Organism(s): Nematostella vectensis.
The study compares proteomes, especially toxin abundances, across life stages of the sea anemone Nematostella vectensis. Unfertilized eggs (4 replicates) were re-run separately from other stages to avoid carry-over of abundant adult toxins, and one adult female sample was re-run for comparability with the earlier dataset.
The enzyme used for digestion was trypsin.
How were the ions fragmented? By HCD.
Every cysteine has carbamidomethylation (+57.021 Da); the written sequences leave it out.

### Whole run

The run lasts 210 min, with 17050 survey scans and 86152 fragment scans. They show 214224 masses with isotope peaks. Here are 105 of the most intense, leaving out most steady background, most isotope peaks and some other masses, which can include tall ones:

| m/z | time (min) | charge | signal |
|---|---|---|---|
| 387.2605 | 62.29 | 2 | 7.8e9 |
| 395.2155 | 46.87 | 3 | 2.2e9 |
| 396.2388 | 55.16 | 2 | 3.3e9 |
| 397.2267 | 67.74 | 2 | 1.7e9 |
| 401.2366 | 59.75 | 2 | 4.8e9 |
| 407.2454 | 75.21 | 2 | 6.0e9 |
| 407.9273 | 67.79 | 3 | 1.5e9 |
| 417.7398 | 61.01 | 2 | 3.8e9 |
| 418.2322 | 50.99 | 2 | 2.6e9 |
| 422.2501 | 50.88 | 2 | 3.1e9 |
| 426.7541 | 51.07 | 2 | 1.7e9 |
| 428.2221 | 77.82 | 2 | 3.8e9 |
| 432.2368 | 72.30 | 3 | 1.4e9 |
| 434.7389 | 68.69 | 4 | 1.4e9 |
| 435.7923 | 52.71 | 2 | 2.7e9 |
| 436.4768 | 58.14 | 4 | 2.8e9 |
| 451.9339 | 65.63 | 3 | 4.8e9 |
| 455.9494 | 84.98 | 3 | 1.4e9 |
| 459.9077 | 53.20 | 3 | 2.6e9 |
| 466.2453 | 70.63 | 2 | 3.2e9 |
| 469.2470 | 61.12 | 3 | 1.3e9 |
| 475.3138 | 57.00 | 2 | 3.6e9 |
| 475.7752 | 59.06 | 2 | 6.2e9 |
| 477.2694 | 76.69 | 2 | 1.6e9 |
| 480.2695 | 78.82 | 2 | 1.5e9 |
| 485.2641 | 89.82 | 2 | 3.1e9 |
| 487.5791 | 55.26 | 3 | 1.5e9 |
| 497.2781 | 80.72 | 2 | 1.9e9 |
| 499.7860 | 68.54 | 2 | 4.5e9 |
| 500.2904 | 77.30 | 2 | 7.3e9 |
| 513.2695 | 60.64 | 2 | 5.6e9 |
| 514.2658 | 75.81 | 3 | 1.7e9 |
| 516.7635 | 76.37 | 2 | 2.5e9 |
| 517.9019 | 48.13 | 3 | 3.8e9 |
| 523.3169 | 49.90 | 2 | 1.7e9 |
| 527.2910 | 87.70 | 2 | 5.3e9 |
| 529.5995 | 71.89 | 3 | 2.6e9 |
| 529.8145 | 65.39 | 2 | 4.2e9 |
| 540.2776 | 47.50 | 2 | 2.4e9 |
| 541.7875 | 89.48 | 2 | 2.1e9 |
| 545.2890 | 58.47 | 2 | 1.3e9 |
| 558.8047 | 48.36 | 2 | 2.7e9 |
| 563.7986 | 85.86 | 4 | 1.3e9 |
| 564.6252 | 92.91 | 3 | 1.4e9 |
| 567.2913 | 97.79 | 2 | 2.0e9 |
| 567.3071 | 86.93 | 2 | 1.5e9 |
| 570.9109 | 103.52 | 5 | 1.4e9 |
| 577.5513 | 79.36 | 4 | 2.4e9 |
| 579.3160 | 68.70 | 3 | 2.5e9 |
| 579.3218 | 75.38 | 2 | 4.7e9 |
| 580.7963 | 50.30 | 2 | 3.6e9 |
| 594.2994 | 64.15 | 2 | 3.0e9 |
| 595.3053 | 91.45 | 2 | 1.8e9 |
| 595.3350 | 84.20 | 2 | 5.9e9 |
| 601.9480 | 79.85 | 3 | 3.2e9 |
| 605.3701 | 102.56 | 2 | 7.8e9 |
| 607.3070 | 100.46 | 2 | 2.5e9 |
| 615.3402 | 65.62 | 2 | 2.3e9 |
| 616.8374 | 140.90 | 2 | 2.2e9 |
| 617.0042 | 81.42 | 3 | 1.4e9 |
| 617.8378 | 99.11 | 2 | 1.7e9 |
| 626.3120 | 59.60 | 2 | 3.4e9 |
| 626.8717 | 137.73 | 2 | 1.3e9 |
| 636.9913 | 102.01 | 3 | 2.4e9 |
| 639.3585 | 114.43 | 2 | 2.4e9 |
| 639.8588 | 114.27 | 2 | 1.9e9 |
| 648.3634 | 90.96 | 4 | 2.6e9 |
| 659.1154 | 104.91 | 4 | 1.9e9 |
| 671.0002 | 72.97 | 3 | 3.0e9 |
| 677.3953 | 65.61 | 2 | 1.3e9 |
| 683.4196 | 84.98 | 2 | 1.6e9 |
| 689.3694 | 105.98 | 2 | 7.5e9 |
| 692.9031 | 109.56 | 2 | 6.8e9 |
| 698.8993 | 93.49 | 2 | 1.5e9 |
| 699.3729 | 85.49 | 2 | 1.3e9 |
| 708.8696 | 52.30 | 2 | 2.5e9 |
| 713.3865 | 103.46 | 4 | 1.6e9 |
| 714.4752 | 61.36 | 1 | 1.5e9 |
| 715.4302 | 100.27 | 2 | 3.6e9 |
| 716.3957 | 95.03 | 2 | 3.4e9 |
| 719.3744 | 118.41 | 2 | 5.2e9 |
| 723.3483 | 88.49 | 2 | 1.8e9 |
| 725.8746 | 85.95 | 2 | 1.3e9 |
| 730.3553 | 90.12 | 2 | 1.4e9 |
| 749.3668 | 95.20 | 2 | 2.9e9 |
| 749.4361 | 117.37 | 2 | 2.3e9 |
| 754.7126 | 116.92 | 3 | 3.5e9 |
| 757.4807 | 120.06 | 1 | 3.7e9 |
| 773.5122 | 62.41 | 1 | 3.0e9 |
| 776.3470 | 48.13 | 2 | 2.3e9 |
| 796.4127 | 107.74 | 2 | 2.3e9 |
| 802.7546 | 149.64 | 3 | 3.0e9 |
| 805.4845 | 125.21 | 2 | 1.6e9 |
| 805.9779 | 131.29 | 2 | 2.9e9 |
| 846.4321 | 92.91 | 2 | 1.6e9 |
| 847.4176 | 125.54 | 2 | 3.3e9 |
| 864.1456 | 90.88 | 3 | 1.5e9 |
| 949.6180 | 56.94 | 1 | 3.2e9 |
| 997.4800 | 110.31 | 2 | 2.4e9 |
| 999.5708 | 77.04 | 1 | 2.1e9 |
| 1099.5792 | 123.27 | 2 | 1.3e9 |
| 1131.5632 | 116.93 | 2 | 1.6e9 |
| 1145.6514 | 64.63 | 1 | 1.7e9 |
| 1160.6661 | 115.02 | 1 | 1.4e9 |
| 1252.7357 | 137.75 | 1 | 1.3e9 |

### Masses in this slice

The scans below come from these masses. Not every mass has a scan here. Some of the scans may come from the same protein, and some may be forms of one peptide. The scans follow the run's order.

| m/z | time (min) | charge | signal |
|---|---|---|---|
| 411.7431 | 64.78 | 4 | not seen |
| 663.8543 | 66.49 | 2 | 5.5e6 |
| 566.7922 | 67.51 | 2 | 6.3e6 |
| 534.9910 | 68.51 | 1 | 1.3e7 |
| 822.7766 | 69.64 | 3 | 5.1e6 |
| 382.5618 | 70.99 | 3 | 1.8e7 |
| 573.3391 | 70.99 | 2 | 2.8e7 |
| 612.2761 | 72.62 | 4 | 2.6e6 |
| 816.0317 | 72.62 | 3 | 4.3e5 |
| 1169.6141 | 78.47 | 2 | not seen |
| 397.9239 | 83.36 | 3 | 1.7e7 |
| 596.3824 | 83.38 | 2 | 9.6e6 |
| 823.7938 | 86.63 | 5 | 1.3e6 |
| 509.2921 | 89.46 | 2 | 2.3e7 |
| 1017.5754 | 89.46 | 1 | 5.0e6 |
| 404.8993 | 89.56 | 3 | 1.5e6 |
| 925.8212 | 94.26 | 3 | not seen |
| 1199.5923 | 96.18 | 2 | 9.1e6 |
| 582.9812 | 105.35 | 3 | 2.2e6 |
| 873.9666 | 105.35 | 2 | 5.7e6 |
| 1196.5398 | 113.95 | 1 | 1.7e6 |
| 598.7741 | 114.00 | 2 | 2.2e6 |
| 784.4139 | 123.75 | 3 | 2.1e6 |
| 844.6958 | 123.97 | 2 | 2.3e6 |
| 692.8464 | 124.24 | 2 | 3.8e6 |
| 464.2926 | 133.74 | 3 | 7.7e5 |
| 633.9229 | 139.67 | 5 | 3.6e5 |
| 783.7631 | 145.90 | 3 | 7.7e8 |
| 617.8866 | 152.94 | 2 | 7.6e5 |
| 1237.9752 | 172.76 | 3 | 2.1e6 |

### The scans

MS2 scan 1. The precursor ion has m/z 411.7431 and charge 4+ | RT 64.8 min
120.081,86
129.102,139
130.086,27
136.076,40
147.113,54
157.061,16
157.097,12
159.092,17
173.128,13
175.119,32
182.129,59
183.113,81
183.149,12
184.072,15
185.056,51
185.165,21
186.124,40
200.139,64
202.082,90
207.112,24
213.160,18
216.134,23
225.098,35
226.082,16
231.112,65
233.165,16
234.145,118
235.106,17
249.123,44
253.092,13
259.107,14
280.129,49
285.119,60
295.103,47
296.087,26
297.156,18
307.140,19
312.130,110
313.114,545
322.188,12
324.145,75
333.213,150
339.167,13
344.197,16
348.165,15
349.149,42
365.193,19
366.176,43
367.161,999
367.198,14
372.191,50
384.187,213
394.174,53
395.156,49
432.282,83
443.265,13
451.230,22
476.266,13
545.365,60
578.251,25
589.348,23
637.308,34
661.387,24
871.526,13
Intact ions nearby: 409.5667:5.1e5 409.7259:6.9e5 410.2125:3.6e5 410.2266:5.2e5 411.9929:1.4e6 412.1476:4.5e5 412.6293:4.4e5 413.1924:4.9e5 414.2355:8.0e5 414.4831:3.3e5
Putative peptide: GVNVFKQPITDLGKK 90%
Protein: Nicotinamide phosphoribosyltransferase (NEMVEDRAFT_v1g135670, A7SWS1)
Fragment assignments: imm(F) at 120.081; a2 at 129.102; y1-NH3 at 130.086; y1 at 147.113; b2 at 157.097; y6-H2O^2 at 322.188; y6 at 661.387; y8 at 871.526

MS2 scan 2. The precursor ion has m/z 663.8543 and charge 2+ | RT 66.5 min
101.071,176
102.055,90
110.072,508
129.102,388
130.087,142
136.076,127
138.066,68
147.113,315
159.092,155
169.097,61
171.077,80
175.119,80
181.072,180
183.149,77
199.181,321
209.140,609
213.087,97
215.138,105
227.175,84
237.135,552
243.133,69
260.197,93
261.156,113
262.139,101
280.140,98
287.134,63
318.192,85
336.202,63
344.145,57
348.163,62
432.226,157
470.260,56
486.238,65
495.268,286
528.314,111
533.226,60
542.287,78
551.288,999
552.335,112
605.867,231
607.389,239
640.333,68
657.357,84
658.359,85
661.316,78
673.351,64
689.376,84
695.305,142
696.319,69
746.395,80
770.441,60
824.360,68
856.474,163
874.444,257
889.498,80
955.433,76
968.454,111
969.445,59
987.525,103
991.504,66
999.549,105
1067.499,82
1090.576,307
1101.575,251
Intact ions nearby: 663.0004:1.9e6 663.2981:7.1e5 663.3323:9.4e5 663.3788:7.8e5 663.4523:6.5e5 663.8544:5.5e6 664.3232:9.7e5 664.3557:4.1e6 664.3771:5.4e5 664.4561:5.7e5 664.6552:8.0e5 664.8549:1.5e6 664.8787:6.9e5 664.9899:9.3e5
Putative peptide: HVVNMCLNVIK 99%
Protein: PCI domain-containing protein (NEMVEDRAFT_v1g189928, A7SHI2)
Fragment assignments: imm(H) at 110.072; y1-H2O at 129.102; y1-NH3 at 130.087; y1 at 147.113; a2 at 209.140; b2 at 237.135; y2 at 260.197; b3-H2O at 318.192; b3 at 336.202; y8 at 991.504; y9 at 1090.576

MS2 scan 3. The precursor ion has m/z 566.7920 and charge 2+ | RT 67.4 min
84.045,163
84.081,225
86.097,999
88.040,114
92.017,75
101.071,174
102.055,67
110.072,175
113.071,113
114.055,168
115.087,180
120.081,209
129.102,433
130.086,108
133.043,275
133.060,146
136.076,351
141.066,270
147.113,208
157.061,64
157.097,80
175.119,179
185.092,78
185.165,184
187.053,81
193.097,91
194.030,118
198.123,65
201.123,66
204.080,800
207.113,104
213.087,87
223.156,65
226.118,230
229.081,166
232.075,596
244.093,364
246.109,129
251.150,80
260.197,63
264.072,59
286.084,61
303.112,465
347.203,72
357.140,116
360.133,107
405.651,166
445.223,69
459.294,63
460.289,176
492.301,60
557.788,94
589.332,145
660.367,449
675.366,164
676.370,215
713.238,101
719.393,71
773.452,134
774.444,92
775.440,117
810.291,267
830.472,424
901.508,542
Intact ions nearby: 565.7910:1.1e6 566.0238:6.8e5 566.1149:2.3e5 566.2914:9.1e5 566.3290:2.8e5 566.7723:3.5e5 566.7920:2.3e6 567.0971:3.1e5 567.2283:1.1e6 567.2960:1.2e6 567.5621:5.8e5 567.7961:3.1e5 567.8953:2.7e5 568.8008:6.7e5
Putative peptide: CAAGLAELATR 99%
Protein: PCI domain-containing protein (NEMVEDRAFT_v1g189928, A7SHI2)
Fragment assignments: imm(E-H2O) at 84.045; imm(L/I) at 86.097; imm(E) at 102.055; a1 at 133.043; y1 at 175.119; a2 at 204.080; b2 at 232.075; b3 at 303.112; y3 at 347.203; b4 at 360.133; y4 at 460.289; precursor-H2O^2 at 557.788; y5 at 589.332; y6 at 660.367; y7 at 773.452; y8 at 830.472; y9 at 901.508

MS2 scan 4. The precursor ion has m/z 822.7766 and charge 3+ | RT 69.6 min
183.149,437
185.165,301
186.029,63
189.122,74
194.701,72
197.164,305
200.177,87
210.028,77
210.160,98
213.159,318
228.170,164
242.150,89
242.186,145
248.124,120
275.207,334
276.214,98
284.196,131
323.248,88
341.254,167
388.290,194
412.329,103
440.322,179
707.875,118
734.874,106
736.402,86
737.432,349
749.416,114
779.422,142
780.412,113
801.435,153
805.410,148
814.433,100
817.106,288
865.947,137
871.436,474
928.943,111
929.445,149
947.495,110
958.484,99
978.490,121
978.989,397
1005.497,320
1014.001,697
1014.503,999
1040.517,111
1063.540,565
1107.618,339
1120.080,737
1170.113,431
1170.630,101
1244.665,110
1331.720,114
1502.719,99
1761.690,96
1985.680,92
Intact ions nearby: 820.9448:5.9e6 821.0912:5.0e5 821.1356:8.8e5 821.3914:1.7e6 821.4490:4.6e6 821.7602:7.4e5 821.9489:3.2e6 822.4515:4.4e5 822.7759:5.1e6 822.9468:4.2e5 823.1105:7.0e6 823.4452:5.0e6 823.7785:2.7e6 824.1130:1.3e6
Putative peptide: KVLVAVDGSEHSHAALDWYLKK 99%
Protein: UspA domain-containing protein (NEMVEDRAFT_v1g242155, A7S1B4)
Fragment assignments: int VL-CO at 185.165; a2 at 200.177; b2-H2O at 210.160; int VL at 213.159; b2 at 228.170; int LK at 242.186; y2 at 275.207; int LVA at 284.196; b3-H2O at 323.248; b3 at 341.254; y3 at 388.290; a4 at 412.329; b4 at 440.322; y5 at 737.432; precursor-NH3^3 at 817.106; y15^2 at 871.436; y16^2 at 928.943; y16^2+i at 929.445; b18^2 at 958.484; y17^2 at 978.490; y18-NH3^2 at 1005.497; y18^2 at 1014.001; y18^2+i at 1014.503; y19^2 at 1063.540; y9 at 1107.618; y20^2 at 1120.080; y10 at 1244.665; y11 at 1331.720

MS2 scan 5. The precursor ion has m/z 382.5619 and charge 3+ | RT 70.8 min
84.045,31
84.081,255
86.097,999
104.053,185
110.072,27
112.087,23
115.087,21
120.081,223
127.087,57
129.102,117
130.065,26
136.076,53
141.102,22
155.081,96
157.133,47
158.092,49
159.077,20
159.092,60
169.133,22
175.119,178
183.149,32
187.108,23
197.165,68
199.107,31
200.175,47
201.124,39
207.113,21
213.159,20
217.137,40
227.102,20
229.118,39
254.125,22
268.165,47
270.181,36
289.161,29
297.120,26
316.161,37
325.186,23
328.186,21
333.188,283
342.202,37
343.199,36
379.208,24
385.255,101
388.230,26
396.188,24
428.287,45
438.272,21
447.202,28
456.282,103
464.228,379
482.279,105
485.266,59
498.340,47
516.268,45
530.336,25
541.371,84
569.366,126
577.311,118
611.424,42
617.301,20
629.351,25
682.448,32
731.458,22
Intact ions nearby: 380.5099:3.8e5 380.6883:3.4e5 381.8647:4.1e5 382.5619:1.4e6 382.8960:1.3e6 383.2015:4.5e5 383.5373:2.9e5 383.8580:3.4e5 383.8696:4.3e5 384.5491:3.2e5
Putative peptide: KVDLIIMGTR 99%
Protein: UspA domain-containing protein (NEMVEDRAFT_v1g242155, A7S1B4)
Fragment assignments: imm(K-NH3) at 84.081; imm(L/I) at 86.097; imm(M) at 104.053; imm(R-NH3) at 112.087; y1-NH3 at 158.092; int GT at 159.077; y1 at 175.119; a2 at 200.175; int DL-CO at 201.124; int DL at 229.118; y5^2 at 289.161; y3-NH3 at 316.161; b3-H2O at 325.186; int VDL at 328.186; y3 at 333.188; int DLI at 342.202; b3 at 343.199; a4 at 428.287; b4-H2O at 438.272; y4-NH3 at 447.202; b4 at 456.282; y4 at 464.228; a5 at 541.371; b5 at 569.366; y5 at 577.311; b6 at 682.448

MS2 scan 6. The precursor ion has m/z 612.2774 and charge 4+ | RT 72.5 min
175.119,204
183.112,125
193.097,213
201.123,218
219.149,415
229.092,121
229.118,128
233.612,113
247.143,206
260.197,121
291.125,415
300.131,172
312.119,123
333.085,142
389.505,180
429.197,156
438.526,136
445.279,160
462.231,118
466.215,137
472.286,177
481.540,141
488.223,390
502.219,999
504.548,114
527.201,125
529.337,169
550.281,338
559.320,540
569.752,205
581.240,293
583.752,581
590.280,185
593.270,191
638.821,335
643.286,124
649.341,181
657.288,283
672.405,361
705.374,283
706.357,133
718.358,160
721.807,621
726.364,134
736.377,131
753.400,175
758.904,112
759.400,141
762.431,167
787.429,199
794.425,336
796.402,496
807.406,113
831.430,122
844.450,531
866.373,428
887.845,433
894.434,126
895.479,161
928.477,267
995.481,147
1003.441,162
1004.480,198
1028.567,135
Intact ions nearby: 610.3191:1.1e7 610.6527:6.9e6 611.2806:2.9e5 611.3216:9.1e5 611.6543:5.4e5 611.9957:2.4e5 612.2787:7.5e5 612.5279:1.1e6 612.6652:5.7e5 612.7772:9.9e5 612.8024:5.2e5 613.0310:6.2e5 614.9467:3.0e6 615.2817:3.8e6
Putative peptide: RGHDDLGDHYFECGDLNNALK 99%
Protein: PCI domain-containing protein (NEMVEDRAFT_v1g189928, A7SHI2)
Fragment assignments: int NN at 229.092; b4^2 at 233.612; y2 at 260.197; b5^2 at 291.125; int NNA at 300.131; int CGD at 333.085; b10^3 at 389.505; b11^3 at 438.526; y4 at 445.279; b4 at 466.215; b12^3 at 481.540; b9^2 at 502.219; y5 at 559.320; b5 at 581.240; b10^2 at 583.752; b11^2 at 657.288; y6 at 672.405; b12^2 at 721.807; y7 at 787.429; y8 at 844.450; b8 at 866.373; b15^2 at 887.845; b9 at 1003.441; y9 at 1004.480
Apparently also in the isolation window: LDTSTLMTEGR [z=2] - y1 at 175.119; b2 at 229.118; y4 at 462.231; y5 at 593.270; y6 at 706.357; y7 at 807.406; y8 at 894.434; y9 at 995.481

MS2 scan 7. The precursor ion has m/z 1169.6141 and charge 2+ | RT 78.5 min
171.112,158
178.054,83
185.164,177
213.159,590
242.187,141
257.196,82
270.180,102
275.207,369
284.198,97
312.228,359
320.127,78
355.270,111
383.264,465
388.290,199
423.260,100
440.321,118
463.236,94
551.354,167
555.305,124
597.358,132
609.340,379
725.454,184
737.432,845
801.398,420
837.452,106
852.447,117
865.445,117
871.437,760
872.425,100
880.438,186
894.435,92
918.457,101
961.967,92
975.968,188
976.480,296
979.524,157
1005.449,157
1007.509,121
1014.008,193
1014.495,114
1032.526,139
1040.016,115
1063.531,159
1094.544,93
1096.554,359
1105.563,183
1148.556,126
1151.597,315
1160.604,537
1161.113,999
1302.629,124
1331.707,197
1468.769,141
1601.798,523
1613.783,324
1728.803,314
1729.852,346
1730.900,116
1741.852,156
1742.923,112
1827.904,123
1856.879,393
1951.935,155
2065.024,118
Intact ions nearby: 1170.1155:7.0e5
Relative to scan 4, this peptide measures about 128.09 Da lighter. The peaks in common include scan 4's y2, y3, y5, y11, y15^2, y18^2 and y19^2. Shifted by that mass, divided by the ion's charge: that scan's b3 to 213.159 (b2 here), b4 to 312.228 (b3 here), b18^2 to 894.435 (b17^2 here).
Putative peptide: VLVAVDGSEHSHAALDWYLKK 99%
Protein: UspA domain-containing protein (NEMVEDRAFT_v1g242155, A7S1B4)
Fragment assignments: int VA at 171.112; a2 at 185.164; b2 at 213.159; int LK at 242.187; y2-H2O at 257.196; int VAV at 270.180; y2 at 275.207; int LVA at 284.198; b3 at 312.228; a4 at 355.270; b4 at 383.264; y3 at 388.290; int WYL at 463.236; y4 at 551.354; b6 at 597.358; y5 at 737.432; b16^2 at 801.398; y15^2 at 871.437; b17^2 at 894.435; b18^2 at 975.968; a10 at 979.524; b10 at 1007.509; y18^2 at 1014.008; y19^2 at 1063.531; b11 at 1094.544; b20^2 at 1096.554; precursor-H2O^2 at 1160.604; precursor-H2O^2+i at 1161.113; b13 at 1302.629; y11 at 1331.707; y12 at 1468.769; b16 at 1601.798; y15 at 1741.852; y16 at 1856.879

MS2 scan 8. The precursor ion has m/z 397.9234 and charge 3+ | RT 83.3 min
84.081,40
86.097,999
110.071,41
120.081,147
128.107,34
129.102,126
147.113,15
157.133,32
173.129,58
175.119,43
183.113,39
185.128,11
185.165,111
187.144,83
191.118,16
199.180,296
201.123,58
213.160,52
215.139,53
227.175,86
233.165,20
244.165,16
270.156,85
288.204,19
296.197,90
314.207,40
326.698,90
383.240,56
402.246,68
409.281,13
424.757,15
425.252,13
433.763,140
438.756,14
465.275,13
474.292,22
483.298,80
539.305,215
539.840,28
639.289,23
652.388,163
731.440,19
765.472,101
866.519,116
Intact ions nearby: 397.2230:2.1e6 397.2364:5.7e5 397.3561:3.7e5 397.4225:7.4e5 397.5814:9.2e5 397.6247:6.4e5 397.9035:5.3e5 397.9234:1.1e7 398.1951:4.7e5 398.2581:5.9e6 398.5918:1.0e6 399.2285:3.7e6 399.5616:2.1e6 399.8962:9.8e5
Putative peptide: ILVTLLHNLR 99%
Protein: Acetyl-CoA acetyltransferase, cytosolic (NEMVEDRAFT_v1g169195, A7SD67)
Fragment assignments: imm(L/I) at 86.097; imm(H) at 110.071; int VT-CO at 173.129; y1 at 175.119; int VT-H2O at 183.113; int LV-CO at 185.165; int TL-CO at 187.144; a2 at 199.180; int VT at 201.123; int LV at 213.160; int TL at 215.139; b2 at 227.175; y4^2 at 270.156; y2 at 288.204; int LVT-H2O at 296.197; int LVT at 314.207; y5^2 at 326.698; y6^2 at 383.240; y3 at 402.246; b4-H2O at 409.281; y7-H2O^2 at 424.757; y7-NH3^2 at 425.252; y7^2 at 433.763; y8-H2O^2 at 474.292; y8^2 at 483.298; y4 at 539.305; y9^2 at 539.840; y5 at 652.388; y6 at 765.472; y7 at 866.519

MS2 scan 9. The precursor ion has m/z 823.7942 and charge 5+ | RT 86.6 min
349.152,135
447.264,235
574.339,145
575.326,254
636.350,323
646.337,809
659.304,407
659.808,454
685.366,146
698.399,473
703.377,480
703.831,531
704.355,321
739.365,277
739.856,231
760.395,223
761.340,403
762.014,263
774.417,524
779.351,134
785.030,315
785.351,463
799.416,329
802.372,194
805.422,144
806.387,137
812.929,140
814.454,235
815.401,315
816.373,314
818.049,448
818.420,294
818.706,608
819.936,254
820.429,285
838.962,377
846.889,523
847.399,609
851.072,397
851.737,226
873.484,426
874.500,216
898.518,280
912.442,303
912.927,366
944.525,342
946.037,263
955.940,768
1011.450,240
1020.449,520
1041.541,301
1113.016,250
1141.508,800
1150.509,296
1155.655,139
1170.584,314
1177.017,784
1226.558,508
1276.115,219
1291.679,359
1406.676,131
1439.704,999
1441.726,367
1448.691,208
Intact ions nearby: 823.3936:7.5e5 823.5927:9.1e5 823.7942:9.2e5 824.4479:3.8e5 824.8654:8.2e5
Putative peptide: AVALGYQAVAMGDSNIVVAGGQESMSQAPHCCHMRPALK via the M+3 peak 85%
Protein: Acetyl-CoA acetyltransferase, cytosolic (NEMVEDRAFT_v1g169195, A7SD67)
Fragment assignments: int GYQ at 349.152; b6 at 575.326; b7-H2O at 685.366; y6-NH3 at 698.399; b7 at 703.377; y11^2 at 703.831; y12^2 at 739.365; y20^3 at 761.340; b8 at 774.417; y21^3 at 785.030; y22^3 at 818.049; y14^2 at 846.889; y23^3 at 851.072; b9 at 873.484; b10 at 944.525; y16^2 at 955.940; y17-H2O^2 at 1011.450; y17^2 at 1020.449; y19^2 at 1113.016; y20^2 at 1141.508; y21^2 at 1177.017; y22^2 at 1226.558; y23^2 at 1276.115; y11 at 1406.676; b15 at 1448.691

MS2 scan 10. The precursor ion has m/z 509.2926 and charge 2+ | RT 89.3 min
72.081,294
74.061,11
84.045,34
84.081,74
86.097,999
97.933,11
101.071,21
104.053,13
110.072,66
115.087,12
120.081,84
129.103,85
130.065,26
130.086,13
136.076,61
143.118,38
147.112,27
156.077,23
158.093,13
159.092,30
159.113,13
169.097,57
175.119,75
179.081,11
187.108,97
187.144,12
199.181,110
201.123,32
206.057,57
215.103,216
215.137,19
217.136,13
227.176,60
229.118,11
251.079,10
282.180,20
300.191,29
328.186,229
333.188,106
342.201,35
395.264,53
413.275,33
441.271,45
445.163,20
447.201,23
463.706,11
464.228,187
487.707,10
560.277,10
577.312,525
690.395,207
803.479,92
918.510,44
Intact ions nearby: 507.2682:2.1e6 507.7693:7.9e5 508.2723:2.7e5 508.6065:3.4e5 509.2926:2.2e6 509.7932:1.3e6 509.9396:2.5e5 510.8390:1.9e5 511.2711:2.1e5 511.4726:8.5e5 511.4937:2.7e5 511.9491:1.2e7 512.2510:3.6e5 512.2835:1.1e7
Against scan 5, the neutral mass is about 128.09 Da lighter. The peaks in common include scan 5's y1, y3, y4 and y5. Shifted by that mass: that scan's b3 to 215.103 (b2 here), b4 to 328.186 (b3 here), b5 to 441.271 (b4 here).
Putative peptide: VDLIIMGTR 99%
Protein: UspA domain-containing protein (NEMVEDRAFT_v1g242155, A7S1B4)
Fragment assignments: imm(V) at 72.081; imm(T) at 74.061; imm(L/I) at 86.097; imm(M) at 104.053; y1-NH3 at 158.093; y1 at 175.119; a2 at 187.108; int LI-CO at 199.181; int DL-CO at 201.123; b2 at 215.103; int LI at 227.176; int DL at 229.118; a3 at 300.191; b3 at 328.186; y3 at 333.188; int DLI at 342.201; a4 at 413.275; b4 at 441.271; y4-NH3 at 447.201; y4 at 464.228; y5 at 577.312; y6 at 690.395; y7 at 803.479; y8 at 918.510

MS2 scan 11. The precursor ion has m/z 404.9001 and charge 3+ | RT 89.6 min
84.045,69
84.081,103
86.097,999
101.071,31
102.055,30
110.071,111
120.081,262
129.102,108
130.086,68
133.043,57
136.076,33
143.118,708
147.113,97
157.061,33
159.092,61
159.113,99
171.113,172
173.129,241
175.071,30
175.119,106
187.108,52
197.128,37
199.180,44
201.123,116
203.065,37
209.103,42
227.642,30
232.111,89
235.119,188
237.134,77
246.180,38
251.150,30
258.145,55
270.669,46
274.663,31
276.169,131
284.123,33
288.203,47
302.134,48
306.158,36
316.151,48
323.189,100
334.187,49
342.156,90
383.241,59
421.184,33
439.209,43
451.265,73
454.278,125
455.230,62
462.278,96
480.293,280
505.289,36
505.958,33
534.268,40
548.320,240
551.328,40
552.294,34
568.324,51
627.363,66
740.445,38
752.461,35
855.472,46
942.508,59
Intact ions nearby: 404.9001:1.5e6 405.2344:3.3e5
Putative peptide: GFHLLPPYIR 95%
Protein: Nicotinamide phosphoribosyltransferase (NEMVEDRAFT_v1g135670, A7SWS1)
Fragment assignments: imm(L/I) at 86.097; imm(H) at 110.071; imm(F) at 120.081; imm(Y) at 136.076; y1 at 175.119; y4^2 at 274.663; y2 at 288.203; y5^2 at 323.189; b3 at 342.156; y3 at 451.265; y4 at 548.320; b5 at 568.324
Apparently also in the isolation window: GIVSDLFPHVK [z=3] - y1 at 147.113; b2 at 171.113; y2 at 246.180; y3 at 383.241; y4 at 480.293; y5 at 627.363; y6 at 740.445; y7 at 855.472; y8 at 942.508

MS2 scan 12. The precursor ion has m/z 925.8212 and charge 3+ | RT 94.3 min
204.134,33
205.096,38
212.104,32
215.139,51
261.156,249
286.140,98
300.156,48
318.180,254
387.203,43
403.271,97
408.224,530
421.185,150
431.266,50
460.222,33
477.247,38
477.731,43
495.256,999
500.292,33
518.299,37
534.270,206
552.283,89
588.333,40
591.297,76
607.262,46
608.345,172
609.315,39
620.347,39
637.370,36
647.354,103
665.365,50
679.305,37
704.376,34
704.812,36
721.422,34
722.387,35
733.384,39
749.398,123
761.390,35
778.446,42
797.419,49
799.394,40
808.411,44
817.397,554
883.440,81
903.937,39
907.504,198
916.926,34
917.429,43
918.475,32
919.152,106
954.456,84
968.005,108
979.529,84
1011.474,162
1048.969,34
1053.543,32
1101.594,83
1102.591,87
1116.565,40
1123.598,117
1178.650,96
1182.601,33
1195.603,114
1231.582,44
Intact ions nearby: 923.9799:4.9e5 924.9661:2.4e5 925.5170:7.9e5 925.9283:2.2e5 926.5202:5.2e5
Putative peptide: ELGLDPSKVNINGGAIALGHPIGASGCR via the M+2 peak 85%
Protein: Acetyl-CoA acetyltransferase, cytosolic (NEMVEDRAFT_v1g169195, A7SD67)
Fragment assignments: a2 at 215.139; int GLD at 286.140; b3 at 300.156; y9^2 at 477.731; y6 at 607.262; b15^2 at 733.384; y8-H2O at 799.394; y8 at 817.397; precursor-H2O^3 at 919.152; y9 at 954.456; y10 at 1011.474; b10 at 1053.543; y23^2 at 1123.598; y12 at 1195.603

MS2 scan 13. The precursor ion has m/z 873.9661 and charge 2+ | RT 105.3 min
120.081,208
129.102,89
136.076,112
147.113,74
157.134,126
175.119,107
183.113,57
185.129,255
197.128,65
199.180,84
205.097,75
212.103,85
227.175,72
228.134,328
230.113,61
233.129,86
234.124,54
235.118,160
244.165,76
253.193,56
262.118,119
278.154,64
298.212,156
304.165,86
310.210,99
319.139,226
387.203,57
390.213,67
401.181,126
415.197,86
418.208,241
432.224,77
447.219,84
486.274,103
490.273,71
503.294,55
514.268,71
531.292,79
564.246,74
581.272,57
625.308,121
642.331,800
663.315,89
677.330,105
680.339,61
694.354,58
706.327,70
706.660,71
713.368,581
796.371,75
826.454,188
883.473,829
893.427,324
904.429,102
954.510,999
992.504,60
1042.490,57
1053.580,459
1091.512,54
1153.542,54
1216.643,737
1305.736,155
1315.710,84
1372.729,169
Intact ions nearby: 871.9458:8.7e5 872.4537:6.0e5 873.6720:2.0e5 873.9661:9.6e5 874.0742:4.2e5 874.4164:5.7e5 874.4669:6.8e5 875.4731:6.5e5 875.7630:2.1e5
Putative peptide: INFGVYVAGLAPNQQR 99%
Protein: GST C-terminal domain-containing protein (NEMVEDRAFT_v1g131971, A7SU84)
Fragment assignments: imm(F) at 120.081; imm(Y) at 136.076; int LA-CO at 157.134; y1 at 175.119; int LA at 185.129; int FG at 205.097; int PN at 212.103; b2 at 228.134; int NF-CO at 234.124; int NF at 262.118; int FGV at 304.165; int NFG at 319.139; b4-NH3 at 415.197; int NFGV at 418.208; b4 at 432.224; a5 at 503.294; b5-NH3 at 514.268; b5 at 531.292; y5-NH3 at 625.308; y5 at 642.331; b6-NH3 at 677.330; b6 at 694.354; y6 at 713.368; y7 at 826.454; y8 at 883.473; y9 at 954.510; y10 at 1053.580; y11 at 1216.643; y12 at 1315.710; y13 at 1372.729

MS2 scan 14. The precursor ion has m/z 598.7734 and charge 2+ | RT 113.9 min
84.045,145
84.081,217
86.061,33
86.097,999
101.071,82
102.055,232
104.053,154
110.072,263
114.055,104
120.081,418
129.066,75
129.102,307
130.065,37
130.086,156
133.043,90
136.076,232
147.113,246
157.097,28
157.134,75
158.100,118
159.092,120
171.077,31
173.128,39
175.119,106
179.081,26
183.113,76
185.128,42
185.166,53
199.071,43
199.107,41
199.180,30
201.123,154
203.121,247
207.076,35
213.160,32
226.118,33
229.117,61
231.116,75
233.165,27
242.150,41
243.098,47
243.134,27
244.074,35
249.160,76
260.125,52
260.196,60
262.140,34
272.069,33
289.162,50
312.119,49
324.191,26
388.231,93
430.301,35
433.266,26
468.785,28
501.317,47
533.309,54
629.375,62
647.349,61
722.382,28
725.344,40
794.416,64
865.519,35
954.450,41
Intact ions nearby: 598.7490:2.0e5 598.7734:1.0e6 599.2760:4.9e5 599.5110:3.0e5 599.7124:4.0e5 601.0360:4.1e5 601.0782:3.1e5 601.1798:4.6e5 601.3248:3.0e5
Putative peptide: (ac)-AECFNSWIK 99%
Protein: GST C-terminal domain-containing protein (NEMVEDRAFT_v1g131971, A7SU84)
Fragment assignments: imm(E-H2O) at 84.045; imm(K-NH3) at 84.081; a1 at 86.061; imm(L/I) at 86.097; imm(E) at 102.055; b1 at 114.055; imm(F) at 120.081; y1-H2O at 129.102; y1-NH3 at 130.086; imm(C(cam)) at 133.043; y1 at 147.113; imm(W) at 159.092; b2 at 243.098; y2 at 260.196; y4 at 533.309; y5 at 647.349; y6 at 794.416; y7 at 954.450

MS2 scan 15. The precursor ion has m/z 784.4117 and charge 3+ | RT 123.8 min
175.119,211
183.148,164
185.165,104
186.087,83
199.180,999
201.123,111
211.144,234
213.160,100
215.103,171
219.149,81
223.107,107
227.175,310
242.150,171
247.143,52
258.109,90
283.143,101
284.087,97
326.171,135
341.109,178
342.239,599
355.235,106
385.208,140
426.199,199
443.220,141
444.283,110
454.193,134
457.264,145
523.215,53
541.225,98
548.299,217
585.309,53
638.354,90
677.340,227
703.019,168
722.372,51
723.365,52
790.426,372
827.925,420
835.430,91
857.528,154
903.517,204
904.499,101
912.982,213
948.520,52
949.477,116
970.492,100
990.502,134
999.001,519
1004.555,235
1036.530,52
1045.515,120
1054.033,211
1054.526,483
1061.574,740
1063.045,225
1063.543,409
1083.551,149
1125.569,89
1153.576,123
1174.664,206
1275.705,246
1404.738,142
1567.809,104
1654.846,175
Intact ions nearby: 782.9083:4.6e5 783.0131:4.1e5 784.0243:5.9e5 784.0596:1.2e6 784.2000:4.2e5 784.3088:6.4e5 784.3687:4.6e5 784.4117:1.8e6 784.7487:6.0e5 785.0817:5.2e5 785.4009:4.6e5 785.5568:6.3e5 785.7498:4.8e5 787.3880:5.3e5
Putative peptide: IIQGDGISYETLGTILENMKR 99%
Protein: Nicotinamide phosphoribosyltransferase (NEMVEDRAFT_v1g135670, A7SWS1)
Fragment assignments: y1 at 175.119; int QG at 186.087; a2 at 199.180; int IS at 201.123; b2 at 227.175; int IQ at 242.150; b3 at 355.235; int TILE at 457.264; y4 at 548.299; y11^2 at 638.354; y5 at 677.340; y6 at 790.426; y14^2 at 827.925; y7 at 903.517; y16^2 at 912.982; y17^2 at 970.492; y18-NH3^2 at 990.502; y18^2 at 999.001; y8 at 1004.555; y19-H2O^2 at 1054.033; y19-NH3^2 at 1054.526; y9 at 1061.574; y19^2 at 1063.045; y19^2+i at 1063.543; y10 at 1174.664; y11 at 1275.705; y12 at 1404.738; y13 at 1567.809; y14 at 1654.846

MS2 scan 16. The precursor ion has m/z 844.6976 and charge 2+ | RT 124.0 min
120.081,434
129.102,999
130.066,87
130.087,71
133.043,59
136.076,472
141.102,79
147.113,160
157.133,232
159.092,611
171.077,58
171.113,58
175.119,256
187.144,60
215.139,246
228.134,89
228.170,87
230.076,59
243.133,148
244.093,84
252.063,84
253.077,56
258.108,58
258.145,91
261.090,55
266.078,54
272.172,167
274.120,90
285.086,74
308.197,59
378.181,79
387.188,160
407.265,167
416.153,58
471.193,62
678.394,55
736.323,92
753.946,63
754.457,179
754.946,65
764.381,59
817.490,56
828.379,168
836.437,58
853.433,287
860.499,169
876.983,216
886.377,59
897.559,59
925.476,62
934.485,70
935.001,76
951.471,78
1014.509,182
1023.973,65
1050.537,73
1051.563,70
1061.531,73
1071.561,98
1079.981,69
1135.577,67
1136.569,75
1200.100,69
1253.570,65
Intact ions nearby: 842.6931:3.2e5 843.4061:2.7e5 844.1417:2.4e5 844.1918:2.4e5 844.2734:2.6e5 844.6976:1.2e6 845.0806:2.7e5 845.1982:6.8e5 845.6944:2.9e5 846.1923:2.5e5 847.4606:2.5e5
Putative peptide: no peptide assigned

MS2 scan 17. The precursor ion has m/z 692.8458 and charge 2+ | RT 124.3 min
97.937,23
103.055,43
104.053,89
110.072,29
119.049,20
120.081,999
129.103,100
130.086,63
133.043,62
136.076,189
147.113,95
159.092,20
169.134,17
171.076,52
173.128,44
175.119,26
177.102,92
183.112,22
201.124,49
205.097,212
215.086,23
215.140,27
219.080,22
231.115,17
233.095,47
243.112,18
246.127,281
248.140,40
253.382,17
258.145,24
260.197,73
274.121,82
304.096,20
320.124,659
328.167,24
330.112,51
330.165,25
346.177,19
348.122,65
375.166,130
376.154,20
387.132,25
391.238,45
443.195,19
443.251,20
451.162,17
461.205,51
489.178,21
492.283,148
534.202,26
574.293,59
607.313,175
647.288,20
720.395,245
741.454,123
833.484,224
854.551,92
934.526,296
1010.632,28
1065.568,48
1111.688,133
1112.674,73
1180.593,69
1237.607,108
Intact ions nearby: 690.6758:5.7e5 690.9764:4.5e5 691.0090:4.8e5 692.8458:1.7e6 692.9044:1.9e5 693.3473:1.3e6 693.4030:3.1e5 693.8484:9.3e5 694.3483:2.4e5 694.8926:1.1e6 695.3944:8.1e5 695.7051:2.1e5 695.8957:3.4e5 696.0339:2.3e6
Putative peptide: FGDMTLIDTMLK 99%
Protein: Acetyl-CoA acetyltransferase, cytosolic (NEMVEDRAFT_v1g169195, A7SD67)
Fragment assignments: imm(M) at 104.053; imm(F) at 120.081; y1-H2O at 129.103; y1-NH3 at 130.086; y1 at 147.113; a2 at 177.102; b2 at 205.097; int MT-H2O at 215.086; int TL at 215.140; int MT at 233.095; y2 at 260.197; int GDM at 304.096; b3 at 320.124; int MTL-H2O at 328.167; int DMT-H2O at 330.112; int IDT at 330.165; int MTL at 346.177; int DMT at 348.122; y3 at 391.238; int TLID at 443.251; b4 at 451.162; int DMTL at 461.205; y4 at 492.283; b5-H2O at 534.202; y5 at 607.313; b6-H2O at 647.288; y6 at 720.395; y7 at 833.484; y8 at 934.526; y9 at 1065.568; y10 at 1180.593; y11 at 1237.607

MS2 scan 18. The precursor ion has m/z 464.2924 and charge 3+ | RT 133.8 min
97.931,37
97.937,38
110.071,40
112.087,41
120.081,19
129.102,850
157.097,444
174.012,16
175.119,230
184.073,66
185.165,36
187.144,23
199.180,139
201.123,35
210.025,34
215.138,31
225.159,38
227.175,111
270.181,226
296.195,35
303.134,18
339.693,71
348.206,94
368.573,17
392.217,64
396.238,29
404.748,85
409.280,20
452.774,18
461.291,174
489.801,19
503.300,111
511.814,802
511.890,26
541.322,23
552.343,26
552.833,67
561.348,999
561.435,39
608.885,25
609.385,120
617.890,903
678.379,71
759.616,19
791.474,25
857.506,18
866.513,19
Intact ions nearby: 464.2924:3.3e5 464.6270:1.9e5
Putative peptide: (carb)-ILVTLLHNLRR 85%
Protein: Acetyl-CoA acetyltransferase, cytosolic (NEMVEDRAFT_v1g169195, A7SD67)
Fragment assignments: imm(H) at 110.071; imm(R-NH3) at 112.087; a1 at 129.102; b1 at 157.097; y1 at 175.119; int TL-CO at 187.144; int LL-CO at 199.180; int VT at 201.123; int TL at 215.138; int LL at 227.175; b2 at 270.181; y5-NH3^2 at 339.693; y5^2 at 348.206; y6-NH3^2 at 396.238; y6^2 at 404.748; y7-NH3^2 at 452.774; y7^2 at 461.291; y8-NH3^2 at 503.300; y8^2 at 511.814; y4-NH3 at 541.322; y9-H2O^2 at 552.343; y9-NH3^2 at 552.833; y9^2 at 561.348; b10^2 at 608.885; y10^2 at 617.890; y5-NH3 at 678.379

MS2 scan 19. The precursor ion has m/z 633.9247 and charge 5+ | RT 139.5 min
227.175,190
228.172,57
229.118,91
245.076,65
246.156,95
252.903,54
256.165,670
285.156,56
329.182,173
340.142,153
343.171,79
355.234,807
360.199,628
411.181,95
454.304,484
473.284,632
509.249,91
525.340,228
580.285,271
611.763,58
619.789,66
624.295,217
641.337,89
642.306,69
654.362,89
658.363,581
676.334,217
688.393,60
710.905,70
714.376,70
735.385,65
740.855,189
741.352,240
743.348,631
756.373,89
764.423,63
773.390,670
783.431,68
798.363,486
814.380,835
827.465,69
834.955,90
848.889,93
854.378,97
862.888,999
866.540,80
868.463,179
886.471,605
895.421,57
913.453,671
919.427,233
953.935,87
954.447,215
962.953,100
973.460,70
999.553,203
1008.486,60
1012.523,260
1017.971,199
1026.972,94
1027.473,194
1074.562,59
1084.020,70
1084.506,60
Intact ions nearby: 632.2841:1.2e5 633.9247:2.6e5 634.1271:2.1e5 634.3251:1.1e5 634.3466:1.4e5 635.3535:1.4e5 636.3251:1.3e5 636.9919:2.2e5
Putative peptide: MAHAFNTTVHQLEDELSQLILDGQINAR via the M+1 peak 95%
Protein: PCI domain-containing protein (NEMVEDRAFT_v1g189928, A7SHI2)
Fragment assignments: int LI at 227.175; int LD at 229.118; int ED at 245.076; y2 at 246.156; int LSQ at 329.182; b3 at 340.142; y3-NH3 at 343.171; int QLI at 355.234; y3 at 360.199; b4 at 411.181; y4 at 473.284; b11^2 at 619.789; y6-NH3 at 641.337; b17^3 at 642.306; y6 at 658.363; b12^2 at 676.334; b13^2 at 740.855; b13^2+i at 741.352; y7-NH3 at 756.373; y7 at 773.390; b14^2 at 798.363; b15-NH3^2 at 854.378; b15^2 at 862.888; y8-H2O at 868.463; y8 at 886.471; b16^2 at 919.427; b17-H2O^2 at 953.935; b17-NH3^2 at 954.447; b17^2 at 962.953; b9 at 973.460; y9 at 999.553; b18-H2O^2 at 1017.971; b18^2 at 1026.972; b18^2+i at 1027.473

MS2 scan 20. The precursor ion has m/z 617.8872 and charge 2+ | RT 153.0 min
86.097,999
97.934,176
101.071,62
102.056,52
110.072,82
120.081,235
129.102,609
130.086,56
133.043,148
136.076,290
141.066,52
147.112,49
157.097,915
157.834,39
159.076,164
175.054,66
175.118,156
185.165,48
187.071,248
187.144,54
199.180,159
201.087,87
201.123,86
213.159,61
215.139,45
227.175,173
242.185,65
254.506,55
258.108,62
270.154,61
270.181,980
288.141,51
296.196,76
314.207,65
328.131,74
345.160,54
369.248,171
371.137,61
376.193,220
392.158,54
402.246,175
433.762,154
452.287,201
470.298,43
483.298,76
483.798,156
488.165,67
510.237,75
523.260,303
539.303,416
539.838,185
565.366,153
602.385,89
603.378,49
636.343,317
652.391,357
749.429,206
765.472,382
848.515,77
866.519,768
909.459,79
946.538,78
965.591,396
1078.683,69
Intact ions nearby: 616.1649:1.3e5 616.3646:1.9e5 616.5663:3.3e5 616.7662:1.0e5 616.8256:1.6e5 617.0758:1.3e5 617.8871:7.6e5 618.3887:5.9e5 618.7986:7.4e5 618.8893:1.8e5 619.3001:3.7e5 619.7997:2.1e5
Against scan 8, this peptide measures about 43.01 Da heavier. Recurring here: that scan's y3, y4, y5, y6, y7, y7^2, y8^2 and y9^2. Shifted by that mass: scan 8's b2 to 270.181.
Putative peptide: (carb)-ILVTLLHNLR 90%
Protein: Acetyl-CoA acetyltransferase, cytosolic (NEMVEDRAFT_v1g169195, A7SD67)
Fragment assignments: imm(L/I) at 86.097; imm(H) at 110.072; a1 at 129.102; b1 at 157.097; y1 at 175.118; int LV-CO at 185.165; int TL-CO at 187.144; int LL-CO at 199.180; int VT at 201.123; int LV at 213.159; int TL at 215.139; int LL at 227.175; a2 at 242.185; b2 at 270.181; int LVT-H2O at 296.196; int LVT at 314.207; b3 at 369.248; y3 at 402.246; y7^2 at 433.762; b4-H2O at 452.287; b4 at 470.298; y8^2 at 483.298; y4 at 539.303; y9^2 at 539.838; b5-H2O at 565.366; y5 at 652.391; y6 at 765.472; y7-H2O at 848.515; y7 at 866.519; y8 at 965.591; y9 at 1078.683

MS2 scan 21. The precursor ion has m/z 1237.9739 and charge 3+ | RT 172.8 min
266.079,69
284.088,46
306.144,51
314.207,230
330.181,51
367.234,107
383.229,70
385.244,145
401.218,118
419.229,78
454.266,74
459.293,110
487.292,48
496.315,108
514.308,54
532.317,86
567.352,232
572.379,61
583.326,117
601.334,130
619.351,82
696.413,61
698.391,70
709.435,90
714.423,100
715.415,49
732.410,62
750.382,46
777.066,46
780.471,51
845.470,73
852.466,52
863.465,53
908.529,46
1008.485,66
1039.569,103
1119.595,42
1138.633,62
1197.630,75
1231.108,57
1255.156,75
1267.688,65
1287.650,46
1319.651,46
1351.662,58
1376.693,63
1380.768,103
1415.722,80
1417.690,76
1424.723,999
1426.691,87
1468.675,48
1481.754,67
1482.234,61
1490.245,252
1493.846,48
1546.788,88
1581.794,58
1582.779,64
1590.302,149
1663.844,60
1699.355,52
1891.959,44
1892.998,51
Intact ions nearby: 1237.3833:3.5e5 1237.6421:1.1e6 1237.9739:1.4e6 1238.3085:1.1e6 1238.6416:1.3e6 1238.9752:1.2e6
Putative peptide: none found

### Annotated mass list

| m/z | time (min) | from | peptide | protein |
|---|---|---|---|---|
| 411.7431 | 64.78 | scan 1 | GVNVFKQPITDLGKK | Nicotinamide phosphoribosyltransferase (A7SWS1) |
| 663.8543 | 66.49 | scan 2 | HVVNMCLNVIK | PCI domain-containing protein (A7SHI2) |
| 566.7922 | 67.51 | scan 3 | CAAGLAELATR | PCI domain-containing protein (A7SHI2) |
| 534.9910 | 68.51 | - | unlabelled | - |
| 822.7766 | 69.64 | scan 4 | KVLVAVDGSEHSHAALDWYLKK | UspA domain-containing protein (A7S1B4) |
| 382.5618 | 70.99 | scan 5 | KVDLIIMGTR | UspA domain-containing protein (A7S1B4) |
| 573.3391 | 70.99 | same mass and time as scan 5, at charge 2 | KVDLIIMGTR | UspA domain-containing protein (A7S1B4) |
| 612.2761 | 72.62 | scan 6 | RGHDDLGDHYFECGDLNNALK | PCI domain-containing protein (A7SHI2) |
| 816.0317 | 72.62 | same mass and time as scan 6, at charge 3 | RGHDDLGDHYFECGDLNNALK | PCI domain-containing protein (A7SHI2) |
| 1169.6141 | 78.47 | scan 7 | VLVAVDGSEHSHAALDWYLKK | UspA domain-containing protein (A7S1B4) |
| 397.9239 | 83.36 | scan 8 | ILVTLLHNLR | Acetyl-CoA acetyltransferase, cytosolic (A7SD67) |
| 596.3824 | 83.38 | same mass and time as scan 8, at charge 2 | ILVTLLHNLR | Acetyl-CoA acetyltransferase, cytosolic (A7SD67) |
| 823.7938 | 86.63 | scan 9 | AVALGYQAVAMGDSNIVVAGGQESMSQAPHCCHMRPALK via the M+3 peak | Acetyl-CoA acetyltransferase, cytosolic (A7SD67) |
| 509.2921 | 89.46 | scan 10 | VDLIIMGTR | UspA domain-containing protein (A7S1B4) |
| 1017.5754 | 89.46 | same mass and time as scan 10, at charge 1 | VDLIIMGTR | UspA domain-containing protein (A7S1B4) |
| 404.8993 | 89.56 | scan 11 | GFHLLPPYIR | Nicotinamide phosphoribosyltransferase (A7SWS1) |
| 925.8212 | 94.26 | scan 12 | ELGLDPSKVNINGGAIALGHPIGASGCR via the M+2 peak | Acetyl-CoA acetyltransferase, cytosolic (A7SD67) |
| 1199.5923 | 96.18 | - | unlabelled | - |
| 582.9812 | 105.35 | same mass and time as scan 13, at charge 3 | INFGVYVAGLAPNQQR | GST C-terminal domain-containing protein (A7SU84) |
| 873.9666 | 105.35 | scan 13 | INFGVYVAGLAPNQQR | GST C-terminal domain-containing protein (A7SU84) |
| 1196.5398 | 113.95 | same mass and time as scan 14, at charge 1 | (ac)-AECFNSWIK | GST C-terminal domain-containing protein (A7SU84) |
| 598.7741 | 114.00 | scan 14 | (ac)-AECFNSWIK | GST C-terminal domain-containing protein (A7SU84) |
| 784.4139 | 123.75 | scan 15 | IIQGDGISYETLGTILENMKR | Nicotinamide phosphoribosyltransferase (A7SWS1) |
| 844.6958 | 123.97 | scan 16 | unlabelled | - |
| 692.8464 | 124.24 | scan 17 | FGDMTLIDTMLK | Acetyl-CoA acetyltransferase, cytosolic (A7SD67) |
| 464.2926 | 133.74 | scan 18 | (carb)-ILVTLLHNLRR | Acetyl-CoA acetyltransferase, cytosolic (A7SD67) |
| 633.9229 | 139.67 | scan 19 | MAHAFNTTVHQLEDELSQLILDGQINAR via the M+1 peak | PCI domain-containing protein (A7SHI2) |
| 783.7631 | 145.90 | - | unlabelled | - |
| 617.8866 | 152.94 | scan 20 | (carb)-ILVTLLHNLR | Acetyl-CoA acetyltransferase, cytosolic (A7SD67) |
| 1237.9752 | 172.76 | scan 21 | unlabelled | - |

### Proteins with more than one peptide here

- Scans 1, 11 and 15: 3 peptides of Nicotinamide phosphoribosyltransferase (NEMVEDRAFT_v1g135670, A7SWS1). These scans cover residues 327-357 and 397-411 of its 475 residues.
- Scans 2, 3, 6 and 19: 4 peptides of PCI domain-containing protein (NEMVEDRAFT_v1g189928, A7SHI2). These scans cover residues 149-169, 183-193, 234-244 and 372-399 of its 466 residues.
- Scans 4, 5, 7 and 10: 4 peptides of UspA domain-containing protein (NEMVEDRAFT_v1g242155, A7S1B4). These scans cover residues 4-25 and 113-122 of its 157 residues.
- Scans 8, 9, 12, 17, 18 and 20: 5 peptides of Acetyl-CoA acetyltransferase, cytosolic (NEMVEDRAFT_v1g169195, A7SD67). These scans cover residues 100-150 and 336-374 of its 399 residues.
- Scans 13 and 14: 2 peptides of GST C-terminal domain-containing protein (NEMVEDRAFT_v1g131971, A7SU84). These scans cover residues 2-10 and 163-178 of its 233 residues.